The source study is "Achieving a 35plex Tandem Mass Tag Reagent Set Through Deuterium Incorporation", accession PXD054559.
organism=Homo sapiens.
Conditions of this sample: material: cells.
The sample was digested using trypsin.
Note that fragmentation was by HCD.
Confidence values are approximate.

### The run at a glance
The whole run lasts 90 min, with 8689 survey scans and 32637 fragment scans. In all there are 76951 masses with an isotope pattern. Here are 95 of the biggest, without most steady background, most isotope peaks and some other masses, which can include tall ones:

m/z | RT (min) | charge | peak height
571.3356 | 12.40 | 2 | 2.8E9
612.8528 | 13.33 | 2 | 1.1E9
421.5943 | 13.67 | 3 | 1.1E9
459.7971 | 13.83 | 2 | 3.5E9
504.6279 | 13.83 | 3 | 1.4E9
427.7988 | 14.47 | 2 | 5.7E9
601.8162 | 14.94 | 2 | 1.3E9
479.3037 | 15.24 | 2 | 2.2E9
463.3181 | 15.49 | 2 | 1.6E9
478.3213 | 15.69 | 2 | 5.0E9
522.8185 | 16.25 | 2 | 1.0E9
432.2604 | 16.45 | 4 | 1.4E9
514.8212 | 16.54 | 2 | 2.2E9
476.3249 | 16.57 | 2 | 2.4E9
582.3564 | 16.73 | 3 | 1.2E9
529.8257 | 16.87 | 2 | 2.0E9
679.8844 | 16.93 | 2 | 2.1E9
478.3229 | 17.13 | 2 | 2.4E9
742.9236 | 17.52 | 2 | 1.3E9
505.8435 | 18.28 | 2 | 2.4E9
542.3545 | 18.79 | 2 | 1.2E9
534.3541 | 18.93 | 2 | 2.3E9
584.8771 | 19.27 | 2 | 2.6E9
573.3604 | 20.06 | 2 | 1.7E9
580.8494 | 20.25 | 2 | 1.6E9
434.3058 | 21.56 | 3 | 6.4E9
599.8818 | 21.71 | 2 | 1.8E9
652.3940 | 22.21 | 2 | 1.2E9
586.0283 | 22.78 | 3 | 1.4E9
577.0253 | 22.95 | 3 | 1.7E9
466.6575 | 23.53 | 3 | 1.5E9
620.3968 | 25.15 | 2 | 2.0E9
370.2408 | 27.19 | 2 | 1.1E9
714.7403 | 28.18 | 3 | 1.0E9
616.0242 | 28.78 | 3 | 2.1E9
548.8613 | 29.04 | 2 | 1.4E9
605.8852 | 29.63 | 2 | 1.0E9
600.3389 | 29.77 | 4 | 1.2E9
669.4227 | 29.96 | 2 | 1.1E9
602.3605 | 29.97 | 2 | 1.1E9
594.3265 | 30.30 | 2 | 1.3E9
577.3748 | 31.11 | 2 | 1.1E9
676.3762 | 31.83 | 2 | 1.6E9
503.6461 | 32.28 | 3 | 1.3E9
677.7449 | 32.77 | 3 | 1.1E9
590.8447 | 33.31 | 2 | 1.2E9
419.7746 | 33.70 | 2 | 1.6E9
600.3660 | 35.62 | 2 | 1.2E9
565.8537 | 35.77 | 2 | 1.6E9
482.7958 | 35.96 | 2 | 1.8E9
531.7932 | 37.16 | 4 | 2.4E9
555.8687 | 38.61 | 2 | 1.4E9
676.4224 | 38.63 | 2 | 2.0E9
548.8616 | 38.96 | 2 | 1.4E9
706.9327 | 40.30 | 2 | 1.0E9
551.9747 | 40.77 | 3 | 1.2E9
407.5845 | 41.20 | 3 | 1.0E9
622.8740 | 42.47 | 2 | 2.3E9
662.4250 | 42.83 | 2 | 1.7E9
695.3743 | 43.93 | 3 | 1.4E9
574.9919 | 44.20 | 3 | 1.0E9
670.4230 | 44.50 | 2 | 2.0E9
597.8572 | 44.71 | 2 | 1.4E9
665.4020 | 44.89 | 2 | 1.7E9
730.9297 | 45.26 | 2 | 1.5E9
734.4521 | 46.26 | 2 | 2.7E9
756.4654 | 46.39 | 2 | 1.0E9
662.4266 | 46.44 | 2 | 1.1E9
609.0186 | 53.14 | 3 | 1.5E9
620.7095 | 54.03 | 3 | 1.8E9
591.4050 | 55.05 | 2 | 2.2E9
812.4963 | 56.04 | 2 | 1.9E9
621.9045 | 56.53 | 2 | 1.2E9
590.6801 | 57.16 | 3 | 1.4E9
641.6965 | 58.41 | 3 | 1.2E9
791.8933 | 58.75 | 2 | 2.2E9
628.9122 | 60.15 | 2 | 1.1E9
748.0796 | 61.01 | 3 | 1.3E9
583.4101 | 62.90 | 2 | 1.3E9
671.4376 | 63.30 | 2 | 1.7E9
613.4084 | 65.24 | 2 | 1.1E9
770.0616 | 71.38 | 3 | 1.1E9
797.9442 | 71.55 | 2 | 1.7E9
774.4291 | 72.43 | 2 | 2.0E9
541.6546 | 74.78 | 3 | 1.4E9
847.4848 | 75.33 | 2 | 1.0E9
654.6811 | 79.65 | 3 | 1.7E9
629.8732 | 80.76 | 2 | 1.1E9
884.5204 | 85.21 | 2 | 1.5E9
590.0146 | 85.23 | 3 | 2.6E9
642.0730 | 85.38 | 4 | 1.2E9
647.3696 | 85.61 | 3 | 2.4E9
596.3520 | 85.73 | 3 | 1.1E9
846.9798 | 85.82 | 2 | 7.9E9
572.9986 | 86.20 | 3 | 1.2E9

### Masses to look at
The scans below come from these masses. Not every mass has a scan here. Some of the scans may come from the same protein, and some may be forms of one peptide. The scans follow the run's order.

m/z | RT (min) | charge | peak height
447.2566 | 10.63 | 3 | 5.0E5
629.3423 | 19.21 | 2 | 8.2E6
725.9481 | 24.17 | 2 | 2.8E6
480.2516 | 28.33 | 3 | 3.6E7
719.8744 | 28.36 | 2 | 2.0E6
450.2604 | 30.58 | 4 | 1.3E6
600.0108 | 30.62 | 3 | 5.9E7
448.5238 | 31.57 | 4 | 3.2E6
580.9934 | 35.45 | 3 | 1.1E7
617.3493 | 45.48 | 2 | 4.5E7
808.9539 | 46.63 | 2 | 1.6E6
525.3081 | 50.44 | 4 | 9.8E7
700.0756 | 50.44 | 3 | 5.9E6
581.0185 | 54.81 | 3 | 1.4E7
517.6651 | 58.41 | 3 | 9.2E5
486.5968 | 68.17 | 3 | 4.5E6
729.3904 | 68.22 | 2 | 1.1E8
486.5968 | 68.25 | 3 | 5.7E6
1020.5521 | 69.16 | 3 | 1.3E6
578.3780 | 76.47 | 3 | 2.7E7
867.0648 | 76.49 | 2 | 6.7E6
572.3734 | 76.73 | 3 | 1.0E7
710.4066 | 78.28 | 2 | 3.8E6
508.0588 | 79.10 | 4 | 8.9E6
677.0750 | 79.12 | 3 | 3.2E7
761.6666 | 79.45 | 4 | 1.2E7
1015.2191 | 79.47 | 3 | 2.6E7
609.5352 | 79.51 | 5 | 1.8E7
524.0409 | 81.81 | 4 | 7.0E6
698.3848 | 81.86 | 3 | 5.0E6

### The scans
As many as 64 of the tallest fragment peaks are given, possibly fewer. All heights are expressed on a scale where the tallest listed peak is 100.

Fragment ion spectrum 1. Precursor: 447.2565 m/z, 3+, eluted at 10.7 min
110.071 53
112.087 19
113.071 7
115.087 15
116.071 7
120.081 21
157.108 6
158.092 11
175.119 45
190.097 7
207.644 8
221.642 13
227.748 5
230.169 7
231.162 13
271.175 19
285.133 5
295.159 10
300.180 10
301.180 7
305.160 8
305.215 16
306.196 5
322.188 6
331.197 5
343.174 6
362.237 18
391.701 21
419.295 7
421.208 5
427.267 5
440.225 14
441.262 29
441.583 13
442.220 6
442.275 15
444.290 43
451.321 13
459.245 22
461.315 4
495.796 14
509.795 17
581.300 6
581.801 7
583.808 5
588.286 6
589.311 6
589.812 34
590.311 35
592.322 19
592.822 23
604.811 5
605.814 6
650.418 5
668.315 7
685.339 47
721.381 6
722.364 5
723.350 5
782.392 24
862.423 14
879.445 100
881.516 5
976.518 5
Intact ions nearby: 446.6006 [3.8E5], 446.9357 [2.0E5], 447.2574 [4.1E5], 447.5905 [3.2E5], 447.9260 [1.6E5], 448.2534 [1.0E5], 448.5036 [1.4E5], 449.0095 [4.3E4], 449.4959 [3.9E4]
Fragment assignments:
- 175.119: y1 +R
- 322.188: y2 +F
- 459.245: y3 +H
- 588.286: y4 +E
- 685.339: y5 +P
- 343.174: y5^2
- 782.392: y6 +P
- 391.701: y6^2
- 879.445: y7 +P
- 440.225: y7^2
- 461.315: b1 +(+304.21)-R
- 231.162: b1^2
- 881.516: b5
- 441.262: b5^2
- 509.795: b6^2 +H
- 157.108: y1-H2O
- 158.092: y1-NH3
- 305.160: y2-NH3
- 442.220: y3-NH3
- 668.315: y5-NH3
- 862.423: y7-NH3
- 271.175: b2-NH3^2
- 441.583: p-NH3^3
- 285.133: internal HF
- 421.208: internal PPPE
- 110.071: H immonium
- 112.087: R-NH3 immonium
- 120.081: F immonium
- 305.215: intact tag
Likeliest peptide: (+304.21)-RPPPEHFR - firm
Protein: RNA-binding protein 12B (RBM12B, Q8IXT5)

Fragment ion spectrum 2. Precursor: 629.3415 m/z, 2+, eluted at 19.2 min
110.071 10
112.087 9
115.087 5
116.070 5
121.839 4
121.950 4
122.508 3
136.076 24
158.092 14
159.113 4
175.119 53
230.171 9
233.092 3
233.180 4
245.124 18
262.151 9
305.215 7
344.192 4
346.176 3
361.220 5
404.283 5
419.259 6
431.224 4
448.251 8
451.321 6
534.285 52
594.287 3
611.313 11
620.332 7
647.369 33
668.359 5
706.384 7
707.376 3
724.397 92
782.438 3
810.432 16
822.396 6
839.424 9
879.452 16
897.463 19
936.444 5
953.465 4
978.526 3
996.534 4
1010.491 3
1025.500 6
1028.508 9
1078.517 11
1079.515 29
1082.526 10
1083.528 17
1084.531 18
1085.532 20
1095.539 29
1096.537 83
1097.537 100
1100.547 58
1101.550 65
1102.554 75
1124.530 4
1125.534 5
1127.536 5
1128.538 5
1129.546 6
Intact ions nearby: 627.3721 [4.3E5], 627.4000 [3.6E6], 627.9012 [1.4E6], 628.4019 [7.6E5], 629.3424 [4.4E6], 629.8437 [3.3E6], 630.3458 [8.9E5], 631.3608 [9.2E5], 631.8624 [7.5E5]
Fragment assignments:
- 175.119: y1 +R
- 262.151: y2 +S
- 361.220: y3 +V
- 448.251: y4 +S
- 611.313: y5 +Y
- 724.397: y6 +I
- 839.424: y7 +D
- 419.259: b1 +(+304.21)-N
- 534.285: b2 +D
- 647.369: b3 +I
- 810.432: b4 +Y
- 897.463: b5 +S
- 996.534: b6 +V
- 158.092: y1-NH3
- 245.124: y2-NH3
- 344.192: y3-NH3
- 431.224: y4-NH3
- 594.287: y5-NH3
- 706.384: y6-H2O
- 707.376: y6-NH3
- 822.396: y7-NH3
- 879.452: b5-H2O
- 978.526: b6-H2O
- 782.438: a4
- 620.332: p-H2O^2
- 112.087: R-NH3 immonium
- 136.076: Y immonium
- 305.215: intact tag
Likeliest peptide: (+304.21)-NDIYSVSR - firm
Protein: ATP-dependent RNA helicase SUPV3L1, mitochondrial (SUPV3L1, Q8IYB8)

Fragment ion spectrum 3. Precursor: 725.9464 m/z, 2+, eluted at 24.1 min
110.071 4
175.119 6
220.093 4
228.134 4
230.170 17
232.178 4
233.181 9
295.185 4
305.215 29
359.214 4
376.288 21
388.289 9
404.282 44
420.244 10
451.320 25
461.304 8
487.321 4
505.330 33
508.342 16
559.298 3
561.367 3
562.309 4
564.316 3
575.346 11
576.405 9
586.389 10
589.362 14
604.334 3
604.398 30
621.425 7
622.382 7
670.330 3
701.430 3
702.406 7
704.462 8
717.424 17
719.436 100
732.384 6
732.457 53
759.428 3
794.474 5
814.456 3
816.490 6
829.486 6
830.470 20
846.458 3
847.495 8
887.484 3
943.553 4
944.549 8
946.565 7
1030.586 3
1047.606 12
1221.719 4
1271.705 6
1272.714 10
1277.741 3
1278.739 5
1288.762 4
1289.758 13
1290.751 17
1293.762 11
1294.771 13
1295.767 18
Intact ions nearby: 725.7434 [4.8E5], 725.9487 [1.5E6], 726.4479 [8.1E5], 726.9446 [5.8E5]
Fragment assignments:
- 451.320: y1 +K(+304.21)
- 508.342: y2 +G
- 622.382: y3 +N
- 719.436: y4 +P
- 847.495: y5 +Q
- 946.565: y6 +V
- 1047.606: y7 +T
- 404.282: b1 +(+304.21)-V
- 505.330: b2 +T
- 604.398: b3 +V
- 732.457: b4 +Q
- 943.553: b6 +PN
- 701.430: y4-H2O
- 702.406: y4-NH3
- 830.470: y5-NH3
- 1030.586: y7-NH3
- 487.321: b2-H2O
- 586.389: b3-H2O
- 376.288: a1
- 576.405: a3
- 704.462: a4
- 228.134: internal VQ
- 305.215: intact tag
Likeliest peptide: (+304.21)-VTVQPNGK(+304.21) - firm
Protein: ATP-dependent RNA helicase SUPV3L1, mitochondrial (SUPV3L1, Q8IYB8)

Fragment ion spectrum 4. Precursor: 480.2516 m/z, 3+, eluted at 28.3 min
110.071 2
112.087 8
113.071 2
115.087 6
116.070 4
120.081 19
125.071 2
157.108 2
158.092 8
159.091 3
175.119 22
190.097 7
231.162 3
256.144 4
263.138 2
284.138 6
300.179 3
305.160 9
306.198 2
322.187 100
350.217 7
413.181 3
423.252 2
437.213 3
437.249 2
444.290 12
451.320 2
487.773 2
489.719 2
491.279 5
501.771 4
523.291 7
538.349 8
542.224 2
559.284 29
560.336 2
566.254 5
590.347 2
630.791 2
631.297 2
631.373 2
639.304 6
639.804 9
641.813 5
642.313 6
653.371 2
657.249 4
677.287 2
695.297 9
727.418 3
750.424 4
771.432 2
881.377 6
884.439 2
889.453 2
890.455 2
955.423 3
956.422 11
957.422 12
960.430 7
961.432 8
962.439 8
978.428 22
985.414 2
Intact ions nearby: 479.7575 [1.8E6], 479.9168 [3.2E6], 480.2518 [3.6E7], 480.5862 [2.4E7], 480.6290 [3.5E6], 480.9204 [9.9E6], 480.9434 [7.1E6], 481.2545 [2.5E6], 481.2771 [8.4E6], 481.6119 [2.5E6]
Fragment assignments:
- 175.119: y1 +R
- 322.187: y2 +F
- 437.213: y3 +D
- 566.254: y4 +E
- 695.297: y5 +E
- 881.377: y6 +W
- 978.428: y7 +P
- 489.719: y7^2
- 231.162: b1^2 +(+304.21)-R
- 437.249: b4^2 +PWE
- 501.771: b5^2 +E
- 559.284: b6^2 +D
- 157.108: y1-H2O
- 158.092: y1-NH3
- 305.160: y2-NH3
- 677.287: y5-H2O
- 960.430: y7-H2O
- 727.418: b3-NH3
- 256.144: internal PW-CO
- 284.138: internal PW
- 413.181: internal PWE
- 542.224: internal PWEE
- 657.249: internal PWEED
- 112.087: R-NH3 immonium
- 120.081: F immonium
- 159.091: W immonium
- 961.432: y7-H2O iso1
- 962.439: y7-H2O iso2
Likeliest peptide: (+304.21)-RPWEEDFR - firm
Protein: RNA-binding protein 12B (RBM12B, Q8IXT5)

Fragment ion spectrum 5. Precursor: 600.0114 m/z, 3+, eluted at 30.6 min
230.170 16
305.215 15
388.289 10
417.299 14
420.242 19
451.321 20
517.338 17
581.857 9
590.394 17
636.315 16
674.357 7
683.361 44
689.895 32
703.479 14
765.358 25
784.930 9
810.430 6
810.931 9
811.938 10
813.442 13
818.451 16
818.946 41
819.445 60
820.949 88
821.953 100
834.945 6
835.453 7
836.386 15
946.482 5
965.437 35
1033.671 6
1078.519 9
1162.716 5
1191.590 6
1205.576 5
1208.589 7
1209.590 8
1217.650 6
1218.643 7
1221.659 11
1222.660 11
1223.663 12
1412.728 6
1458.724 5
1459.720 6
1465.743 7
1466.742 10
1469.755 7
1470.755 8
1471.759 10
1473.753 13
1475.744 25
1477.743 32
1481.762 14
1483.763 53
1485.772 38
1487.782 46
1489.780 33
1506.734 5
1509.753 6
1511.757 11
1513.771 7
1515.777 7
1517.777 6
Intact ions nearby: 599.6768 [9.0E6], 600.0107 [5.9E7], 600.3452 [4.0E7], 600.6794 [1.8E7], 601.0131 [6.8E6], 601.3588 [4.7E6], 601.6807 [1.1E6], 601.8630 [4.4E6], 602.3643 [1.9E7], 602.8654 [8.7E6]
Fragment assignments:
- 451.321: y1 +K(+304.21)
- 417.299: y4^2 +IIR
- 1033.671: y6 +AE
- 517.338: y6^2
- 1162.716: y7 +E
- 581.857: y7^2
- 689.895: y9^2 +SE
- 420.242: b1 +(+304.21)-D
- 636.315: b3 +SE
- 765.358: b4 +E
- 836.386: b5 +A
- 965.437: b6 +E
- 1078.519: b7 +I
- 674.357: b9^2 +IR
- 590.394: y2-NH3
- 703.479: y3-NH3
- 305.215: intact tag
Likeliest peptide: (+304.21)-DSEEAEIIRK(+304.21) - firm
Protein: Poly [ADP-ribose] polymerase 1 (PARP1, P09874)

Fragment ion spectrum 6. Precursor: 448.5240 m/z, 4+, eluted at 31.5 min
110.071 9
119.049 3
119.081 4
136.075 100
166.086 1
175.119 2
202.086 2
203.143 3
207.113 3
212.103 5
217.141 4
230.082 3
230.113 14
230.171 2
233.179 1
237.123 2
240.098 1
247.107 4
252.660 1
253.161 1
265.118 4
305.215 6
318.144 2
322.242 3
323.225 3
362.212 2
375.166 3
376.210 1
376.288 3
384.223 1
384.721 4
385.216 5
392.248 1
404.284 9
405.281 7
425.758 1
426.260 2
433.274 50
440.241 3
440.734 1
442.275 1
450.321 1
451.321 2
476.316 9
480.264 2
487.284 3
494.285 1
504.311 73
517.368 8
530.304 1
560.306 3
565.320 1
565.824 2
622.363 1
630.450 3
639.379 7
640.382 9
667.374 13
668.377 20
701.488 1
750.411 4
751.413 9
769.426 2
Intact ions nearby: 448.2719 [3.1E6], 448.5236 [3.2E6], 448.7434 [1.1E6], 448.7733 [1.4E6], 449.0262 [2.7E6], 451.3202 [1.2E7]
Fragment assignments: none made
Likeliest peptide: no confident match

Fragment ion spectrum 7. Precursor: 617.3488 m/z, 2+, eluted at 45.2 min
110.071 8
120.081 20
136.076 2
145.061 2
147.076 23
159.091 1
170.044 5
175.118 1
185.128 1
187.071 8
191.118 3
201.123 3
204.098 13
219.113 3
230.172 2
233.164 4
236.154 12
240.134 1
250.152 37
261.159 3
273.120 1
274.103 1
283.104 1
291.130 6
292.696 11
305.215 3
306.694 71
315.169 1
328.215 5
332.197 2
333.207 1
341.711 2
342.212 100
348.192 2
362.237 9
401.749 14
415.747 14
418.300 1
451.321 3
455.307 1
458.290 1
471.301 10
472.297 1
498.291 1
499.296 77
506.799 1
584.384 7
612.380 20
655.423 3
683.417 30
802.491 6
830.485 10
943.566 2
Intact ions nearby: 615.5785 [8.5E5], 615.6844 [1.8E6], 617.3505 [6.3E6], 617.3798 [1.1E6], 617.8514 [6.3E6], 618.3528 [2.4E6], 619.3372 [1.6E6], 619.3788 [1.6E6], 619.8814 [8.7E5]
Fragment assignments:
- 147.076: y1 +Q
- 204.098: y2 +G
- 291.130: y3 +S
- 362.237: b1 +(+304.21)-G
- 499.296: b2 +H
- 612.380: b3 +L
- 683.417: b4 +A
- 342.212: b4^2
- 830.485: b5 +F
- 415.747: b5^2
- 943.566: b6 +L
- 187.071: y2-NH3
- 273.120: y3-H2O
- 274.103: y3-NH3
- 333.207: b4-H2O^2
- 506.799: b7-H2O^2
- 471.301: a2
- 584.384: a3
- 655.423: a4
- 802.491: a5
- 145.061: internal SG
- 185.128: internal LA
- 191.118: internal AF-CO
- 201.123: internal LS
- 219.113: internal AF
- 233.164: internal FL-CO
- 261.159: internal FL
- 332.197: internal LAF
- 348.192: internal FLS
- 110.071: H immonium
- 120.081: F immonium
- 305.215: intact tag
Likeliest peptide: (+304.21)-GHLAFLSGQ - firm
Protein: Cleavage and polyadenylation specificity factor subunit 4 (CPSF4, O95639)

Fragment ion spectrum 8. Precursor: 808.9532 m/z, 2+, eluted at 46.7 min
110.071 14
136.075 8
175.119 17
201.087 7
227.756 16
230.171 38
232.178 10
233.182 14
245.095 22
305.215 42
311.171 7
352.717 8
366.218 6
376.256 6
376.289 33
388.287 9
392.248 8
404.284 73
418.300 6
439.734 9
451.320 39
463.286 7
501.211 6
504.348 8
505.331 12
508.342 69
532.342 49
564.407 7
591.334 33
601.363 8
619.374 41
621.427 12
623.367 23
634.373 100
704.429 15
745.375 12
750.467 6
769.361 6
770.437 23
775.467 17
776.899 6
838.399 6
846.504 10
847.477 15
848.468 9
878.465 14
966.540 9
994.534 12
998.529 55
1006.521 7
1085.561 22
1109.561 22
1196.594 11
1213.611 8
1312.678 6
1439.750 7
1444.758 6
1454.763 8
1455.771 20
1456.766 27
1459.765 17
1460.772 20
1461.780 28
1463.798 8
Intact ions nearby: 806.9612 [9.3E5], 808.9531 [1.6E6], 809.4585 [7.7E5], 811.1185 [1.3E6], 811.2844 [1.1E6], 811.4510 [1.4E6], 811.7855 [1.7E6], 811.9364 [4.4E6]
Fragment assignments:
- 451.320: y1 +K(+304.21)
- 508.342: y2 +G
- 623.367: y3 +D
- 770.437: y4 +F
- 998.529: y6 +PM
- 1085.561: y7 +S
- 1213.611: y8 +Q
- 404.284: b1 +(+304.21)-V
- 532.342: b2 +Q
- 619.374: b3 +S
- 994.534: b6 +PMF
- 1109.561: b7 +D
- 1196.594: y8-NH3
- 601.363: b3-H2O
- 376.289: a1
- 504.348: a2
- 966.540: a6
- 305.215: intact tag
Likeliest peptide: (+304.21)-VQSPMFDGK(+304.21) - firm
Protein: Poly [ADP-ribose] polymerase 1 (PARP1, P09874)

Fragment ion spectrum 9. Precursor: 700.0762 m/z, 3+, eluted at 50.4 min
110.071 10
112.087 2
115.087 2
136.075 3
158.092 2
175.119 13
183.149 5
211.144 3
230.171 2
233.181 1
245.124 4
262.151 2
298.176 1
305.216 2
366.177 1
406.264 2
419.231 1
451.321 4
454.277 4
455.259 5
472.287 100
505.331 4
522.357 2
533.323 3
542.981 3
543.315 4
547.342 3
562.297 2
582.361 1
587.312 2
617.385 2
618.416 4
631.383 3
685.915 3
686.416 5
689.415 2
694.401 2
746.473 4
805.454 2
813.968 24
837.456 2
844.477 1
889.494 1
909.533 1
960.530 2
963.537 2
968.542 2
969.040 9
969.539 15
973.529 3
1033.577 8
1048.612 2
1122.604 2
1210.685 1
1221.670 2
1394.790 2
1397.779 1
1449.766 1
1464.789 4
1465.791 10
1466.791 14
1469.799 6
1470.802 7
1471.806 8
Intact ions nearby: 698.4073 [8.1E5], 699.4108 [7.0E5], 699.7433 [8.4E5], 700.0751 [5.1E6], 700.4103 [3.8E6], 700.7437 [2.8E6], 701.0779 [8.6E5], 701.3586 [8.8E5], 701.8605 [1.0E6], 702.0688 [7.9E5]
Fragment assignments:
- 175.119: y1 +R
- 262.151: y2 +S
- 472.287: y4 +PI
- 587.312: y5 +D
- 837.456: y7 +HI
- 419.231: y7^2
- 1033.577: y9 +PV
- 406.264: b1 +(+304.21)-T
- 505.331: b2 +V
- 618.416: b3 +L
- 746.473: b4 +Q
- 909.533: b5 +Y
- 533.323: b6^2 +R
- 631.383: b8^2 +PV
- 813.968: b11^2 +HID
- 158.092: y1-NH3
- 245.124: y2-NH3
- 454.277: y4-H2O
- 455.259: y4-NH3
- 1048.612: b6-NH3
- 805.454: b11-NH3^2
- 694.401: p-NH3^3
- 183.149: internal PI-CO
- 211.144: internal PI
- 298.176: internal PIS
- 366.177: internal HID
- 562.297: internal PVHID
- 110.071: H immonium
- 112.087: R-NH3 immonium
- 136.075: Y immonium
- 305.216: intact tag
Likeliest peptide: (+304.21)-TVLQYRPVHIDPISR - firm
Protein: RNA-binding protein 12B (RBM12B, Q8IXT5)

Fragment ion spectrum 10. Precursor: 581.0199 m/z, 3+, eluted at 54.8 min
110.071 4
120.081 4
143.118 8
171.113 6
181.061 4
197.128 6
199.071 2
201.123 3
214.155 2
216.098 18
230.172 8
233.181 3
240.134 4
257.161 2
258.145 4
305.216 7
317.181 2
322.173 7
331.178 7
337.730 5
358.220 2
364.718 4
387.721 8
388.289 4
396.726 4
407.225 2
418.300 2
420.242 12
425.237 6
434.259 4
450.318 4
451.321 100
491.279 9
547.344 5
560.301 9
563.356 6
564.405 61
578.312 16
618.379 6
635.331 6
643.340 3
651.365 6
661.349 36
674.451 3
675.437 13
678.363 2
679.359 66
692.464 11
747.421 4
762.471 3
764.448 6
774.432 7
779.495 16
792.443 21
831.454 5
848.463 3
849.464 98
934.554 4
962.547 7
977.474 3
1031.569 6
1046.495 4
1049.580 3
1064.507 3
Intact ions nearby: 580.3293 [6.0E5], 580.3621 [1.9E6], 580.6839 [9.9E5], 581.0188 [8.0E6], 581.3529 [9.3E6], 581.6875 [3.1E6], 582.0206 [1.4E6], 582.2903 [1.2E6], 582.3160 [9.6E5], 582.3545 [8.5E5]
Fragment assignments:
- 451.321: y1 +K(+304.21)
- 564.405: y2 +I
- 692.464: y3 +Q
- 779.495: y4 +S
- 420.242: b1 +(+304.21)-D
- 491.279: b2 +A
- 578.312: b3 +S
- 679.359: b4 +T
- 792.443: b5 +L
- 849.464: b6 +G
- 962.547: b7 +L
- 1049.580: b8 +S
- 674.451: y3-H2O
- 675.437: y3-NH3
- 762.471: y4-NH3
- 560.301: b3-H2O
- 661.349: b4-H2O
- 774.432: b5-H2O
- 831.454: b6-H2O
- 1031.569: b8-H2O
- 651.365: a4
- 764.448: a5
- 934.554: a7
- 143.118: internal LG-CO
- 171.113: internal LG
- 201.123: internal LS
- 216.098: internal SQ
- 240.134: internal GLS-H2O
- 258.145: internal GLS
- 305.216: intact tag
Likeliest peptide: (+304.21)-DASTLGLSQIK(+304.21) - firm
Protein: Dual E2 ubiquitin-conjugating enzyme/E3 ubiquitin-protein ligase BIRC6 (BIRC6, Q9NR09)

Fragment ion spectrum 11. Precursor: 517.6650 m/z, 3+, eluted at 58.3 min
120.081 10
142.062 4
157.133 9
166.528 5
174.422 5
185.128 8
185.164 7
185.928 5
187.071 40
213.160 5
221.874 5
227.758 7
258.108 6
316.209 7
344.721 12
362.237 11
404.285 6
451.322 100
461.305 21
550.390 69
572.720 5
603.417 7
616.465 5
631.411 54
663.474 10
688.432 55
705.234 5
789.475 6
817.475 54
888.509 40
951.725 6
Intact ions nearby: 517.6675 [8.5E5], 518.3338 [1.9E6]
Fragment assignments:
- 451.322: y1 +K(+304.21)
- 550.390: y2 +V
- 663.474: y3 +L
- 362.237: b1 +(+304.21)-G
- 461.305: b2 +V
- 631.411: b4 +GL
- 688.432: b5 +G
- 817.475: b6 +E
- 888.509: b7 +A
- 603.417: a4
- 157.133: internal AL-CO
- 185.128: internal AL
- 185.164: internal LV-CO
- 187.071: internal GE
- 213.160: internal LV
- 258.108: internal GEA
Likeliest peptide: (+304.21)-GVGLGEALVK(+304.21) - firm
Protein: RNA-binding protein 12B (RBM12B, Q8IXT5)

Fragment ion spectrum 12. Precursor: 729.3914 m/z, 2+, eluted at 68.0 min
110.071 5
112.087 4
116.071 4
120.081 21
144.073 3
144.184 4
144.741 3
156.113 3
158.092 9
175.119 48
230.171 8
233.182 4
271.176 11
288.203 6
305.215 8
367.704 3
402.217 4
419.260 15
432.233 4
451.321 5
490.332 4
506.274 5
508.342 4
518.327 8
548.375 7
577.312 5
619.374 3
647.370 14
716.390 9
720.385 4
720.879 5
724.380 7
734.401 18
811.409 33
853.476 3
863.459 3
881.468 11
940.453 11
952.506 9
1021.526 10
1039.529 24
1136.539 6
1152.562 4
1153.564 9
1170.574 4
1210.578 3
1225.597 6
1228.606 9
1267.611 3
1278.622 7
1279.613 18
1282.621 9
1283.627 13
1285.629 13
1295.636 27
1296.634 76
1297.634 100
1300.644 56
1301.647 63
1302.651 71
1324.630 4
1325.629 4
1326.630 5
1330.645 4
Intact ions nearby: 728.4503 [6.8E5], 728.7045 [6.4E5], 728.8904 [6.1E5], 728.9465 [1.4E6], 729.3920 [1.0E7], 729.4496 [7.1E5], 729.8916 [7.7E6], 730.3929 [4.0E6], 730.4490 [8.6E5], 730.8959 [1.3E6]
Fragment assignments:
- 175.119: y1 +R
- 288.203: y2 +L
- 506.274: y4 +SM
- 577.312: y5 +A
- 724.380: y6 +F
- 811.409: y7 +S
- 940.453: y8 +E
- 419.260: b1 +(+304.21)-N
- 518.327: b2 +V
- 647.370: b3 +E
- 734.401: b4 +S
- 881.468: b5 +F
- 952.506: b6 +A
- 1039.529: b7 +S
- 1170.574: b8 +M
- 158.092: y1-NH3
- 271.176: y2-NH3
- 402.217: y3-NH3
- 716.390: b4-H2O
- 863.459: b5-H2O
- 1021.526: b7-H2O
- 1152.562: b8-H2O
- 490.332: a2
- 619.374: a3
- 853.476: a5
- 720.385: p-H2O^2
- 720.879: p-NH3^2
- 112.087: R-NH3 immonium
- 120.081: F immonium
- 305.215: intact tag
Likeliest peptide: (+304.21)-NVESFASMLR - firm
Protein: Small ribosomal subunit protein bS1m (MRPS28, Q9Y2Q9)

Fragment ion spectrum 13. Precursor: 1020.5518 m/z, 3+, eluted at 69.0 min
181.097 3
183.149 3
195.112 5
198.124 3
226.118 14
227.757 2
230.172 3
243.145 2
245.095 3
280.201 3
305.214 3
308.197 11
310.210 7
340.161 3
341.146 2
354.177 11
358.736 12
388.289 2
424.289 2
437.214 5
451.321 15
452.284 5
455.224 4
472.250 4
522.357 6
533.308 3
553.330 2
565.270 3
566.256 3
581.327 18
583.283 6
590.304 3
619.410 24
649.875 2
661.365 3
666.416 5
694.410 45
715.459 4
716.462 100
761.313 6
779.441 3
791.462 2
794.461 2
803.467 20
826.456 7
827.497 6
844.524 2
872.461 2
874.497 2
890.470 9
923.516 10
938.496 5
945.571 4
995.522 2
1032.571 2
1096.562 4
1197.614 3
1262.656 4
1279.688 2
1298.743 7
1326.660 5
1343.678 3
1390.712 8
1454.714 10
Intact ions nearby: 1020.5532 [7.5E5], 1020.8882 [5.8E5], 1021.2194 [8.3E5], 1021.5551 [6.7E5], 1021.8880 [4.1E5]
Fragment assignments:
- 451.321: y1 +K(+304.21)
- 522.357: y2 +A
- 619.410: y3 +P
- 310.210: y3^2
- 716.462: y4 +P
- 358.736: y4^2
- 844.524: y5 +Q
- 945.571: y6 +T
- 1298.743: y9 +PQQ
- 649.875: y9^2
- 803.467: y12^2 +PPL
- 452.284: b1 +(+304.21)-F
- 581.327: b2 +E
- 694.410: b3 +L
- 791.462: b4 +P
- 938.496: b5 +M(+15.99)
- 995.522: b6 +G
- 1096.562: b7 +T
- 1197.614: b8 +T
- 1326.660: b9 +E
- 1454.714: b10 +Q
- 827.497: y5-NH3
- 794.461: y12-H2O^2
- 923.516: y14-NH3^2
- 874.497: b5-CH4SO
- 1032.571: b7-CH4SO
- 1262.656: b9-CH4SO
- 1390.712: b10-CH4SO
- 424.289: a1
- 553.330: a2
- 666.416: a3
- 195.112: internal PP
- 198.124: internal QP-CO
- 226.118: internal QP
- 245.095: internal PM(+15.99)
- 308.197: internal PPL
- 354.177: internal PQQ
- 455.224: internal PQQT
- 533.308: internal PPLPQ
- 583.283: internal PQQTQ
- 661.365: internal PPLPQQ
- 305.214: intact tag
Likeliest peptide: (+304.21)-FELPM(+15.99)GTTEQPPLPQQTQPPAK(+304.21) - firm
Protein: Cleavage and polyadenylation specificity factor subunit 4 (CPSF4, O95639)

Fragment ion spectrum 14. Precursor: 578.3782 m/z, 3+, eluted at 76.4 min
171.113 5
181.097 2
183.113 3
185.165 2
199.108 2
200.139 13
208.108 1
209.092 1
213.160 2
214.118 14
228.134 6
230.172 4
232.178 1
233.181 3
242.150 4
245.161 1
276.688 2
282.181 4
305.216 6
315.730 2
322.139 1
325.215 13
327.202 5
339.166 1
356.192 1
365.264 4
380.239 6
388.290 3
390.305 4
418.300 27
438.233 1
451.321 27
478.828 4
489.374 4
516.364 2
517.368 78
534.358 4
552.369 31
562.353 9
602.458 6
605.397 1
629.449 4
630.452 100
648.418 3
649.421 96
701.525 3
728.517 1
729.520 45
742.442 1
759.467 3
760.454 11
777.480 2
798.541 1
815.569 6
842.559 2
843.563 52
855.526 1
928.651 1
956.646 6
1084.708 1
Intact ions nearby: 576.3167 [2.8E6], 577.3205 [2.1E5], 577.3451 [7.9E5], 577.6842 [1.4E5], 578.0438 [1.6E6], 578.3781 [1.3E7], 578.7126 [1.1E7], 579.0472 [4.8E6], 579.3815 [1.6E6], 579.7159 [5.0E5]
Fragment assignments:
- 451.321: y1 +K(+304.21)
- 552.369: y2 +T
- 276.688: y2^2
- 649.421: y3 +P
- 325.215: y3^2
- 777.480: y4 +Q
- 418.300: b1 +(+304.21)-L
- 517.368: b2 +V
- 630.452: b3 +I
- 729.520: b4 +V
- 843.563: b5 +N
- 956.646: b6 +L
- 1084.708: b7 +Q
- 534.358: y2-H2O
- 759.467: y4-H2O
- 760.454: y4-NH3
- 380.239: y4-H2O^2
- 390.305: a1
- 489.374: a2
- 602.458: a3
- 701.525: a4
- 815.569: a5
- 928.651: a6
- 171.113: internal PT-CO
- 181.097: internal PT-H2O
- 185.165: internal VI-CO
- 199.108: internal PT
- 200.139: internal NL-CO
- 213.160: internal VI
- 214.118: internal VN
- 228.134: internal NL
- 242.150: internal LQ
- 327.202: internal IVN
- 356.192: internal NLQ
- 305.216: intact tag
Likeliest peptide: (+304.21)-LVIVNLQPTK(+304.21) - firm
Protein: NAD-dependent protein deacylase sirtuin-6 (SIRT6, Q8N6T7)

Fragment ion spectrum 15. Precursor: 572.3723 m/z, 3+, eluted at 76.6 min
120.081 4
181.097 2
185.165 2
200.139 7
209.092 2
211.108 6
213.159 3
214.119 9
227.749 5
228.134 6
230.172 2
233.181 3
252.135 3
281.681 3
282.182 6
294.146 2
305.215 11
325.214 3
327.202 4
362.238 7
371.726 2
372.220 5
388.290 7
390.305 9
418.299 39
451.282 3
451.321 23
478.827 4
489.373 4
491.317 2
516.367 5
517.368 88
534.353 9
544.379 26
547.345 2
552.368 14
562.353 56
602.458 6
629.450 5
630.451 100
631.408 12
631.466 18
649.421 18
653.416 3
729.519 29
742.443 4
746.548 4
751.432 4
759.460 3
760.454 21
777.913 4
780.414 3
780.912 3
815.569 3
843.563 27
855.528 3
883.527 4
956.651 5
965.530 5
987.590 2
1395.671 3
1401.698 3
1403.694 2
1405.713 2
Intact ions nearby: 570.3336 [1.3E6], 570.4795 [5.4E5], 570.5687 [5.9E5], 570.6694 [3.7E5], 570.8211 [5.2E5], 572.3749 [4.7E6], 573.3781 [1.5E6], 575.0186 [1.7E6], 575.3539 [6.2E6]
Fragment assignments: none made
Likeliest peptide: no reliable match

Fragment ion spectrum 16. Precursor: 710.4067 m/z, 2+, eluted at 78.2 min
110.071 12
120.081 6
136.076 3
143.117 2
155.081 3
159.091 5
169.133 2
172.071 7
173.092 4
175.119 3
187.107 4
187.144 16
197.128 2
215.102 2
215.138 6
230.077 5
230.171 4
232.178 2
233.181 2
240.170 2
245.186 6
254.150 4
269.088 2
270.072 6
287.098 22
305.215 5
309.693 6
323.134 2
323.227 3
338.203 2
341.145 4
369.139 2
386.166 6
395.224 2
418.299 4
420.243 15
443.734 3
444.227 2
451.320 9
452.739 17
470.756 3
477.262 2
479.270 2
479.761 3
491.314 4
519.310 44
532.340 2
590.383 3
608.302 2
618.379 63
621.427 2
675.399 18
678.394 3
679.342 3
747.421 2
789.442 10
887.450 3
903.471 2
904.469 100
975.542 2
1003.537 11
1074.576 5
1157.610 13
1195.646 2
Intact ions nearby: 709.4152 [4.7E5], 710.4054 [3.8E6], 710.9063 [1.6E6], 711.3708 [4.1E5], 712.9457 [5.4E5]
Fragment assignments:
- 245.186: y2 +IL
- 420.243: b1 +(+304.21)-D
- 519.310: b2 +V
- 618.379: b3 +V
- 675.399: b4 +G
- 789.442: b5 +N
- 904.469: b6 +D
- 1003.537: b7 +V
- 1074.576: b8 +A
- 887.450: b6-NH3
- 1157.610: b9-H2O
- 491.314: a2
- 590.383: a3
- 975.542: a7
- 155.081: internal AT-H2O
- 172.071: internal GN
- 173.092: internal AT
- 187.107: internal DV-CO
- 187.144: internal TI-CO
- 197.128: internal TI-H2O
- 215.102: internal DV
- 215.138: internal TI
- 230.077: internal ND
- 287.098: internal GND
- 386.166: internal VGND
- 305.215: intact tag
Likeliest peptide: (+304.21)-DVVGNDVATIL - firm
Protein: Actin-binding protein WASF2 (WASF2, Q9Y6W5)

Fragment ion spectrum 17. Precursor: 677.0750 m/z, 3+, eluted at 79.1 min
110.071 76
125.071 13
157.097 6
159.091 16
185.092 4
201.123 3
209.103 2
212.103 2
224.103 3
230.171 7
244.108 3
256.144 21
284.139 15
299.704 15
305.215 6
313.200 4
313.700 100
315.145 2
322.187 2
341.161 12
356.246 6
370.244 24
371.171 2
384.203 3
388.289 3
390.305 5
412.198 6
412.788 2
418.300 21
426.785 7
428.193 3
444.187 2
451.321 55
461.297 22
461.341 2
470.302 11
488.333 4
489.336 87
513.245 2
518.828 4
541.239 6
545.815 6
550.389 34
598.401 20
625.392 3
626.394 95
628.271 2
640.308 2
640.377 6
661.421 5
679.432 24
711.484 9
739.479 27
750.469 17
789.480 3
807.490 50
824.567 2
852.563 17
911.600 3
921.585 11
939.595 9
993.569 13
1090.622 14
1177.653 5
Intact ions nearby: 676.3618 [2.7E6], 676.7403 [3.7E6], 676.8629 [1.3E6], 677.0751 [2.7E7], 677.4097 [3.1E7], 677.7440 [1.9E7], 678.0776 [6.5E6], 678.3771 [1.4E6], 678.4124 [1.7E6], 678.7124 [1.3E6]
Fragment assignments:
- 451.321: y1 +K(+304.21)
- 550.389: y2 +V
- 679.432: y3 +E
- 750.469: y4 +A
- 807.490: y5 +G
- 993.569: y6 +W
- 1090.622: y7 +P
- 545.815: y7^2
- 1177.653: y8 +S
- 418.300: b1 +(+304.21)-L
- 489.336: b2 +A
- 626.394: b3 +H
- 313.700: b3^2
- 739.479: b4 +I
- 370.244: b4^2
- 852.563: b5 +L
- 426.785: b5^2
- 939.595: b6 +S
- 470.302: b6^2
- 518.828: b7^2 +P
- 640.377: b9^2 +WG
- 661.421: y3-H2O
- 789.480: y5-H2O
- 921.585: b6-H2O
- 461.297: b6-H2O^2
- 390.305: a1
- 461.341: a2
- 598.401: a3
- 711.484: a4
- 824.567: a5
- 911.600: a6
- 157.097: internal SP-CO
- 185.092: internal SP
- 201.123: internal LS
- 209.103: internal AH
- 244.108: internal WG
- 256.144: internal PW-CO
- 284.139: internal PW
- 315.145: internal WGA
- 322.187: internal AHI
- 341.161: internal PWG
- 371.171: internal SPW
- 412.198: internal PWGA
- 428.193: internal SPWG
- 444.187: internal WGAE
- 541.239: internal PWGAE
- 640.308: internal PWGAEV
- 110.071: H immonium
- 159.091: W immonium
- 305.215: intact tag
Likeliest peptide: (+304.21)-LAHILSPWGAEVK(+304.21) - firm
Protein: Poly [ADP-ribose] polymerase 1 (PARP1, P09874)

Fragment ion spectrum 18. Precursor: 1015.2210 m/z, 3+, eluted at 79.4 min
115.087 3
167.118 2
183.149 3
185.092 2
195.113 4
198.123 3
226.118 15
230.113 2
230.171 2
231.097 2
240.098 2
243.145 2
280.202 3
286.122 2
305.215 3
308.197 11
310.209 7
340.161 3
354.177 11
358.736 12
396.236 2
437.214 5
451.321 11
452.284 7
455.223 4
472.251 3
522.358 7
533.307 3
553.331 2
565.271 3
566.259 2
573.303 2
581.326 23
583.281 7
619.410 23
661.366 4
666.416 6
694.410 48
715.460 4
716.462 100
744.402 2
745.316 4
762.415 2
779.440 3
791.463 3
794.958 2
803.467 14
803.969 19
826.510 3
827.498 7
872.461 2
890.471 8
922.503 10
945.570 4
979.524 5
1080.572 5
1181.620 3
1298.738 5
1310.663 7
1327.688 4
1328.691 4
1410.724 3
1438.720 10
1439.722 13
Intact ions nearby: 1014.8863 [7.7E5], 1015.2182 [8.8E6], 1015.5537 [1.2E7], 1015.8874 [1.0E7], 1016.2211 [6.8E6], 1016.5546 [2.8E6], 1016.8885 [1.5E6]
Compared with scan 13, the neutral mass is about 15.99 Da lighter. Shared peaks include that scan's y2, y3, y3^2, y4, y4^2, y6, y9 and y12^2. Moved by the same mass: scan 13's b5 to 922.503, b6 to 979.524, b7 to 1080.572, b8 to 1181.620, b9 to 1310.663.
Fragment assignments:
- 451.321: y1 +K(+304.21)
- 522.358: y2 +A
- 619.410: y3 +P
- 310.209: y3^2
- 716.462: y4 +P
- 358.736: y4^2
- 945.570: y6 +TQ
- 1298.738: y9 +PQQ
- 803.467: y12^2 +PPL
- 452.284: b1 +(+304.21)-F
- 581.326: b2 +E
- 694.410: b3 +L
- 791.463: b4 +P
- 922.503: b5 +M
- 979.524: b6 +G
- 1080.572: b7 +T
- 1181.620: b8 +T
- 1310.663: b9 +E
- 1438.720: b10 +Q
- 827.498: y5-NH3
- 794.958: y12-NH3^2
- 553.331: a2
- 666.416: a3
- 1410.724: a10
- 167.118: internal PP-CO
- 195.113: internal PP
- 198.123: internal QP-CO
- 226.118: internal QP
- 230.113: internal QT
- 231.097: internal TE
- 286.122: internal PMG
- 308.197: internal PPL
- 354.177: internal PQQ
- 455.223: internal PQQT
- 533.307: internal PPLPQ
- 583.281: internal PQQTQ
- 661.366: internal PPLPQQ
- 305.215: intact tag
- 803.969: y12^2 iso1
- 1439.722: b10 iso1
Likeliest peptide: (+304.21)-FELPMGTTEQPPLPQQTQPPAK(+304.21) - firm
Protein: Cleavage and polyadenylation specificity factor subunit 4 (CPSF4, O95639)

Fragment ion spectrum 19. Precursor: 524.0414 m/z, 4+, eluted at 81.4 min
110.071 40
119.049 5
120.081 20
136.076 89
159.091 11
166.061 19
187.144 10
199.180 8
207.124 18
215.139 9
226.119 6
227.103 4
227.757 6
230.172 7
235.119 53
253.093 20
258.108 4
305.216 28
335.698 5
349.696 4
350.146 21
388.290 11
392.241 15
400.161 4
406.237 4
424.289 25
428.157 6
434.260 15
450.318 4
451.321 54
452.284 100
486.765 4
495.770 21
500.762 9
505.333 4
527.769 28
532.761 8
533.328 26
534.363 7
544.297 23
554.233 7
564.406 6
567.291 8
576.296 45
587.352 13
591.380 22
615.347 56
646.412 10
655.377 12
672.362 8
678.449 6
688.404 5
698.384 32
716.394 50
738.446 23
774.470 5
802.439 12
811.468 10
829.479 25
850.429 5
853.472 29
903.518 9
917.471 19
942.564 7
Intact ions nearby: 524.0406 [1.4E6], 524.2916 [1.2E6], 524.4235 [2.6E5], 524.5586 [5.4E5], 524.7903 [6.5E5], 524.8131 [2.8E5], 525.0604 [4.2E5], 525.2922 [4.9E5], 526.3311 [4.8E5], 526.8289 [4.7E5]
Fragment assignments:
- 451.321: y1 +K(+304.21)
- 655.377: y3 +GM(+15.99)
- 802.439: y4 +F
- 917.471: y5 +D
- 527.769: y6^2 +H
- 576.296: y7^2 +P
- 452.284: b1 +(+304.21)-F
- 615.347: b2 +Y
- 716.394: b3 +T
- 829.479: b4 +L
- 942.564: b5 +I
- 591.380: y3-CH4SO
- 738.446: y4-CH4SO
- 853.472: y5-CH4SO
- 495.770: y6-CH4SO^2
- 544.297: y7-CH4SO^2
- 567.291: y7-H2O^2
- 698.384: b3-H2O
- 811.468: b4-H2O
- 424.289: a1
- 587.352: a2
- 688.404: a3
- 187.144: internal TL-CO
- 207.124: internal PH-CO
- 215.139: internal TL
- 235.119: internal PH
- 253.093: internal HD
- 350.146: internal PHD
- 400.161: internal HDF
- 554.233: internal PHDFG
- 110.071: H immonium
- 120.081: F immonium
- 136.076: Y immonium
- 305.216: intact tag
Likeliest peptide: (+304.21)-FYTLIPHDFGM(+15.99)K(+304.21) - firm
Protein: Poly [ADP-ribose] polymerase 1 (PARP1, P09874)

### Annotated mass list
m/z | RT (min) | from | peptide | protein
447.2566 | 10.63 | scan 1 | (+304.21)-RPPPEHFR | RBM12B
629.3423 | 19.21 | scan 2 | (+304.21)-NDIYSVSR | SUPV3L1
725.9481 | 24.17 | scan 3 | (+304.21)-VTVQPNGK(+304.21) | SUPV3L1
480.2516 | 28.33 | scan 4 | (+304.21)-RPWEEDFR | RBM12B
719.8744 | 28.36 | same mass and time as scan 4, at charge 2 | (+304.21)-RPWEEDFR | RBM12B
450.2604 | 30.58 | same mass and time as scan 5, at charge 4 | (+304.21)-DSEEAEIIRK(+304.21) | PARP1
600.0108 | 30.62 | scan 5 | (+304.21)-DSEEAEIIRK(+304.21) | PARP1
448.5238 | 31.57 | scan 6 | not assigned | -
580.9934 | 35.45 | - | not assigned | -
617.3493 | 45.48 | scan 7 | (+304.21)-GHLAFLSGQ | CPSF4
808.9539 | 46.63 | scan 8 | (+304.21)-VQSPMFDGK(+304.21) | PARP1
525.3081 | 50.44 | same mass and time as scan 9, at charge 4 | (+304.21)-TVLQYRPVHIDPISR | RBM12B
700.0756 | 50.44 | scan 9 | (+304.21)-TVLQYRPVHIDPISR | RBM12B
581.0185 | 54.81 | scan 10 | (+304.21)-DASTLGLSQIK(+304.21) | BIRC6
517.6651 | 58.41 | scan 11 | (+304.21)-GVGLGEALVK(+304.21) | RBM12B
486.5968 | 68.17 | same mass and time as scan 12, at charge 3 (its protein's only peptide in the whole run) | (+304.21)-NVESFASMLR | MRPS28 (rests on one peptide)
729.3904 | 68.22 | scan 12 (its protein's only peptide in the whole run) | (+304.21)-NVESFASMLR | MRPS28 (rests on one peptide)
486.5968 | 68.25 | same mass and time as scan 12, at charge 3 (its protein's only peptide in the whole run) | (+304.21)-NVESFASMLR | MRPS28 (rests on one peptide)
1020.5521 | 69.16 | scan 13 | (+304.21)-FELPM(+15.99)GTTEQPPLPQQTQPPAK(+304.21) | CPSF4
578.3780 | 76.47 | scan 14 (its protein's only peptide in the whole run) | (+304.21)-LVIVNLQPTK(+304.21) | SIRT6 (rests on one peptide)
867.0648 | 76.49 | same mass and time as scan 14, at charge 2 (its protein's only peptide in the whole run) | (+304.21)-LVIVNLQPTK(+304.21) | SIRT6 (rests on one peptide)
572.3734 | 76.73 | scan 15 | not assigned | -
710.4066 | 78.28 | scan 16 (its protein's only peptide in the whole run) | (+304.21)-DVVGNDVATIL | WASF2 (rests on one peptide)
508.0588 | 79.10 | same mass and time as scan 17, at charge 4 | (+304.21)-LAHILSPWGAEVK(+304.21) | PARP1
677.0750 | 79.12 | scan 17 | (+304.21)-LAHILSPWGAEVK(+304.21) | PARP1
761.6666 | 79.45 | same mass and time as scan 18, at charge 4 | (+304.21)-FELPMGTTEQPPLPQQTQPPAK(+304.21) | CPSF4
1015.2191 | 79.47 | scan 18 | (+304.21)-FELPMGTTEQPPLPQQTQPPAK(+304.21) | CPSF4
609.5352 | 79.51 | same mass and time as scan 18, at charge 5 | (+304.21)-FELPMGTTEQPPLPQQTQPPAK(+304.21) | CPSF4
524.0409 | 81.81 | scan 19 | (+304.21)-FYTLIPHDFGM(+15.99)K(+304.21) | PARP1
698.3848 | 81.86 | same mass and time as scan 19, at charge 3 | (+304.21)-FYTLIPHDFGM(+15.99)K(+304.21) | PARP1

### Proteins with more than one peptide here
- Scans 1, 4, 9 and 11: 4 peptides of RNA-binding protein 12B (RBM12B, Q8IXT5). These scans cover residues 346-360, 438-447, 597-604 and 733-740 of its 1001 residues.
- Scans 2 and 3: 2 peptides of ATP-dependent RNA helicase SUPV3L1, mitochondrial (SUPV3L1, Q8IYB8). These scans cover residues 260-267 and 376-383 of its 786 residues.
- Scans 5, 8, 17 and 19: 4 peptides of Poly [ADP-ribose] polymerase 1 (PARP1, P09874). These scans cover residues 39-47, 474-486, 736-747 and 807-816 of its 1014 residues.
- Scans 7, 13 and 18: 2 peptides of Cleavage and polyadenylation specificity factor subunit 4 (CPSF4, O95639). These scans cover residues 169-190 and 261-269 of its 269 residues.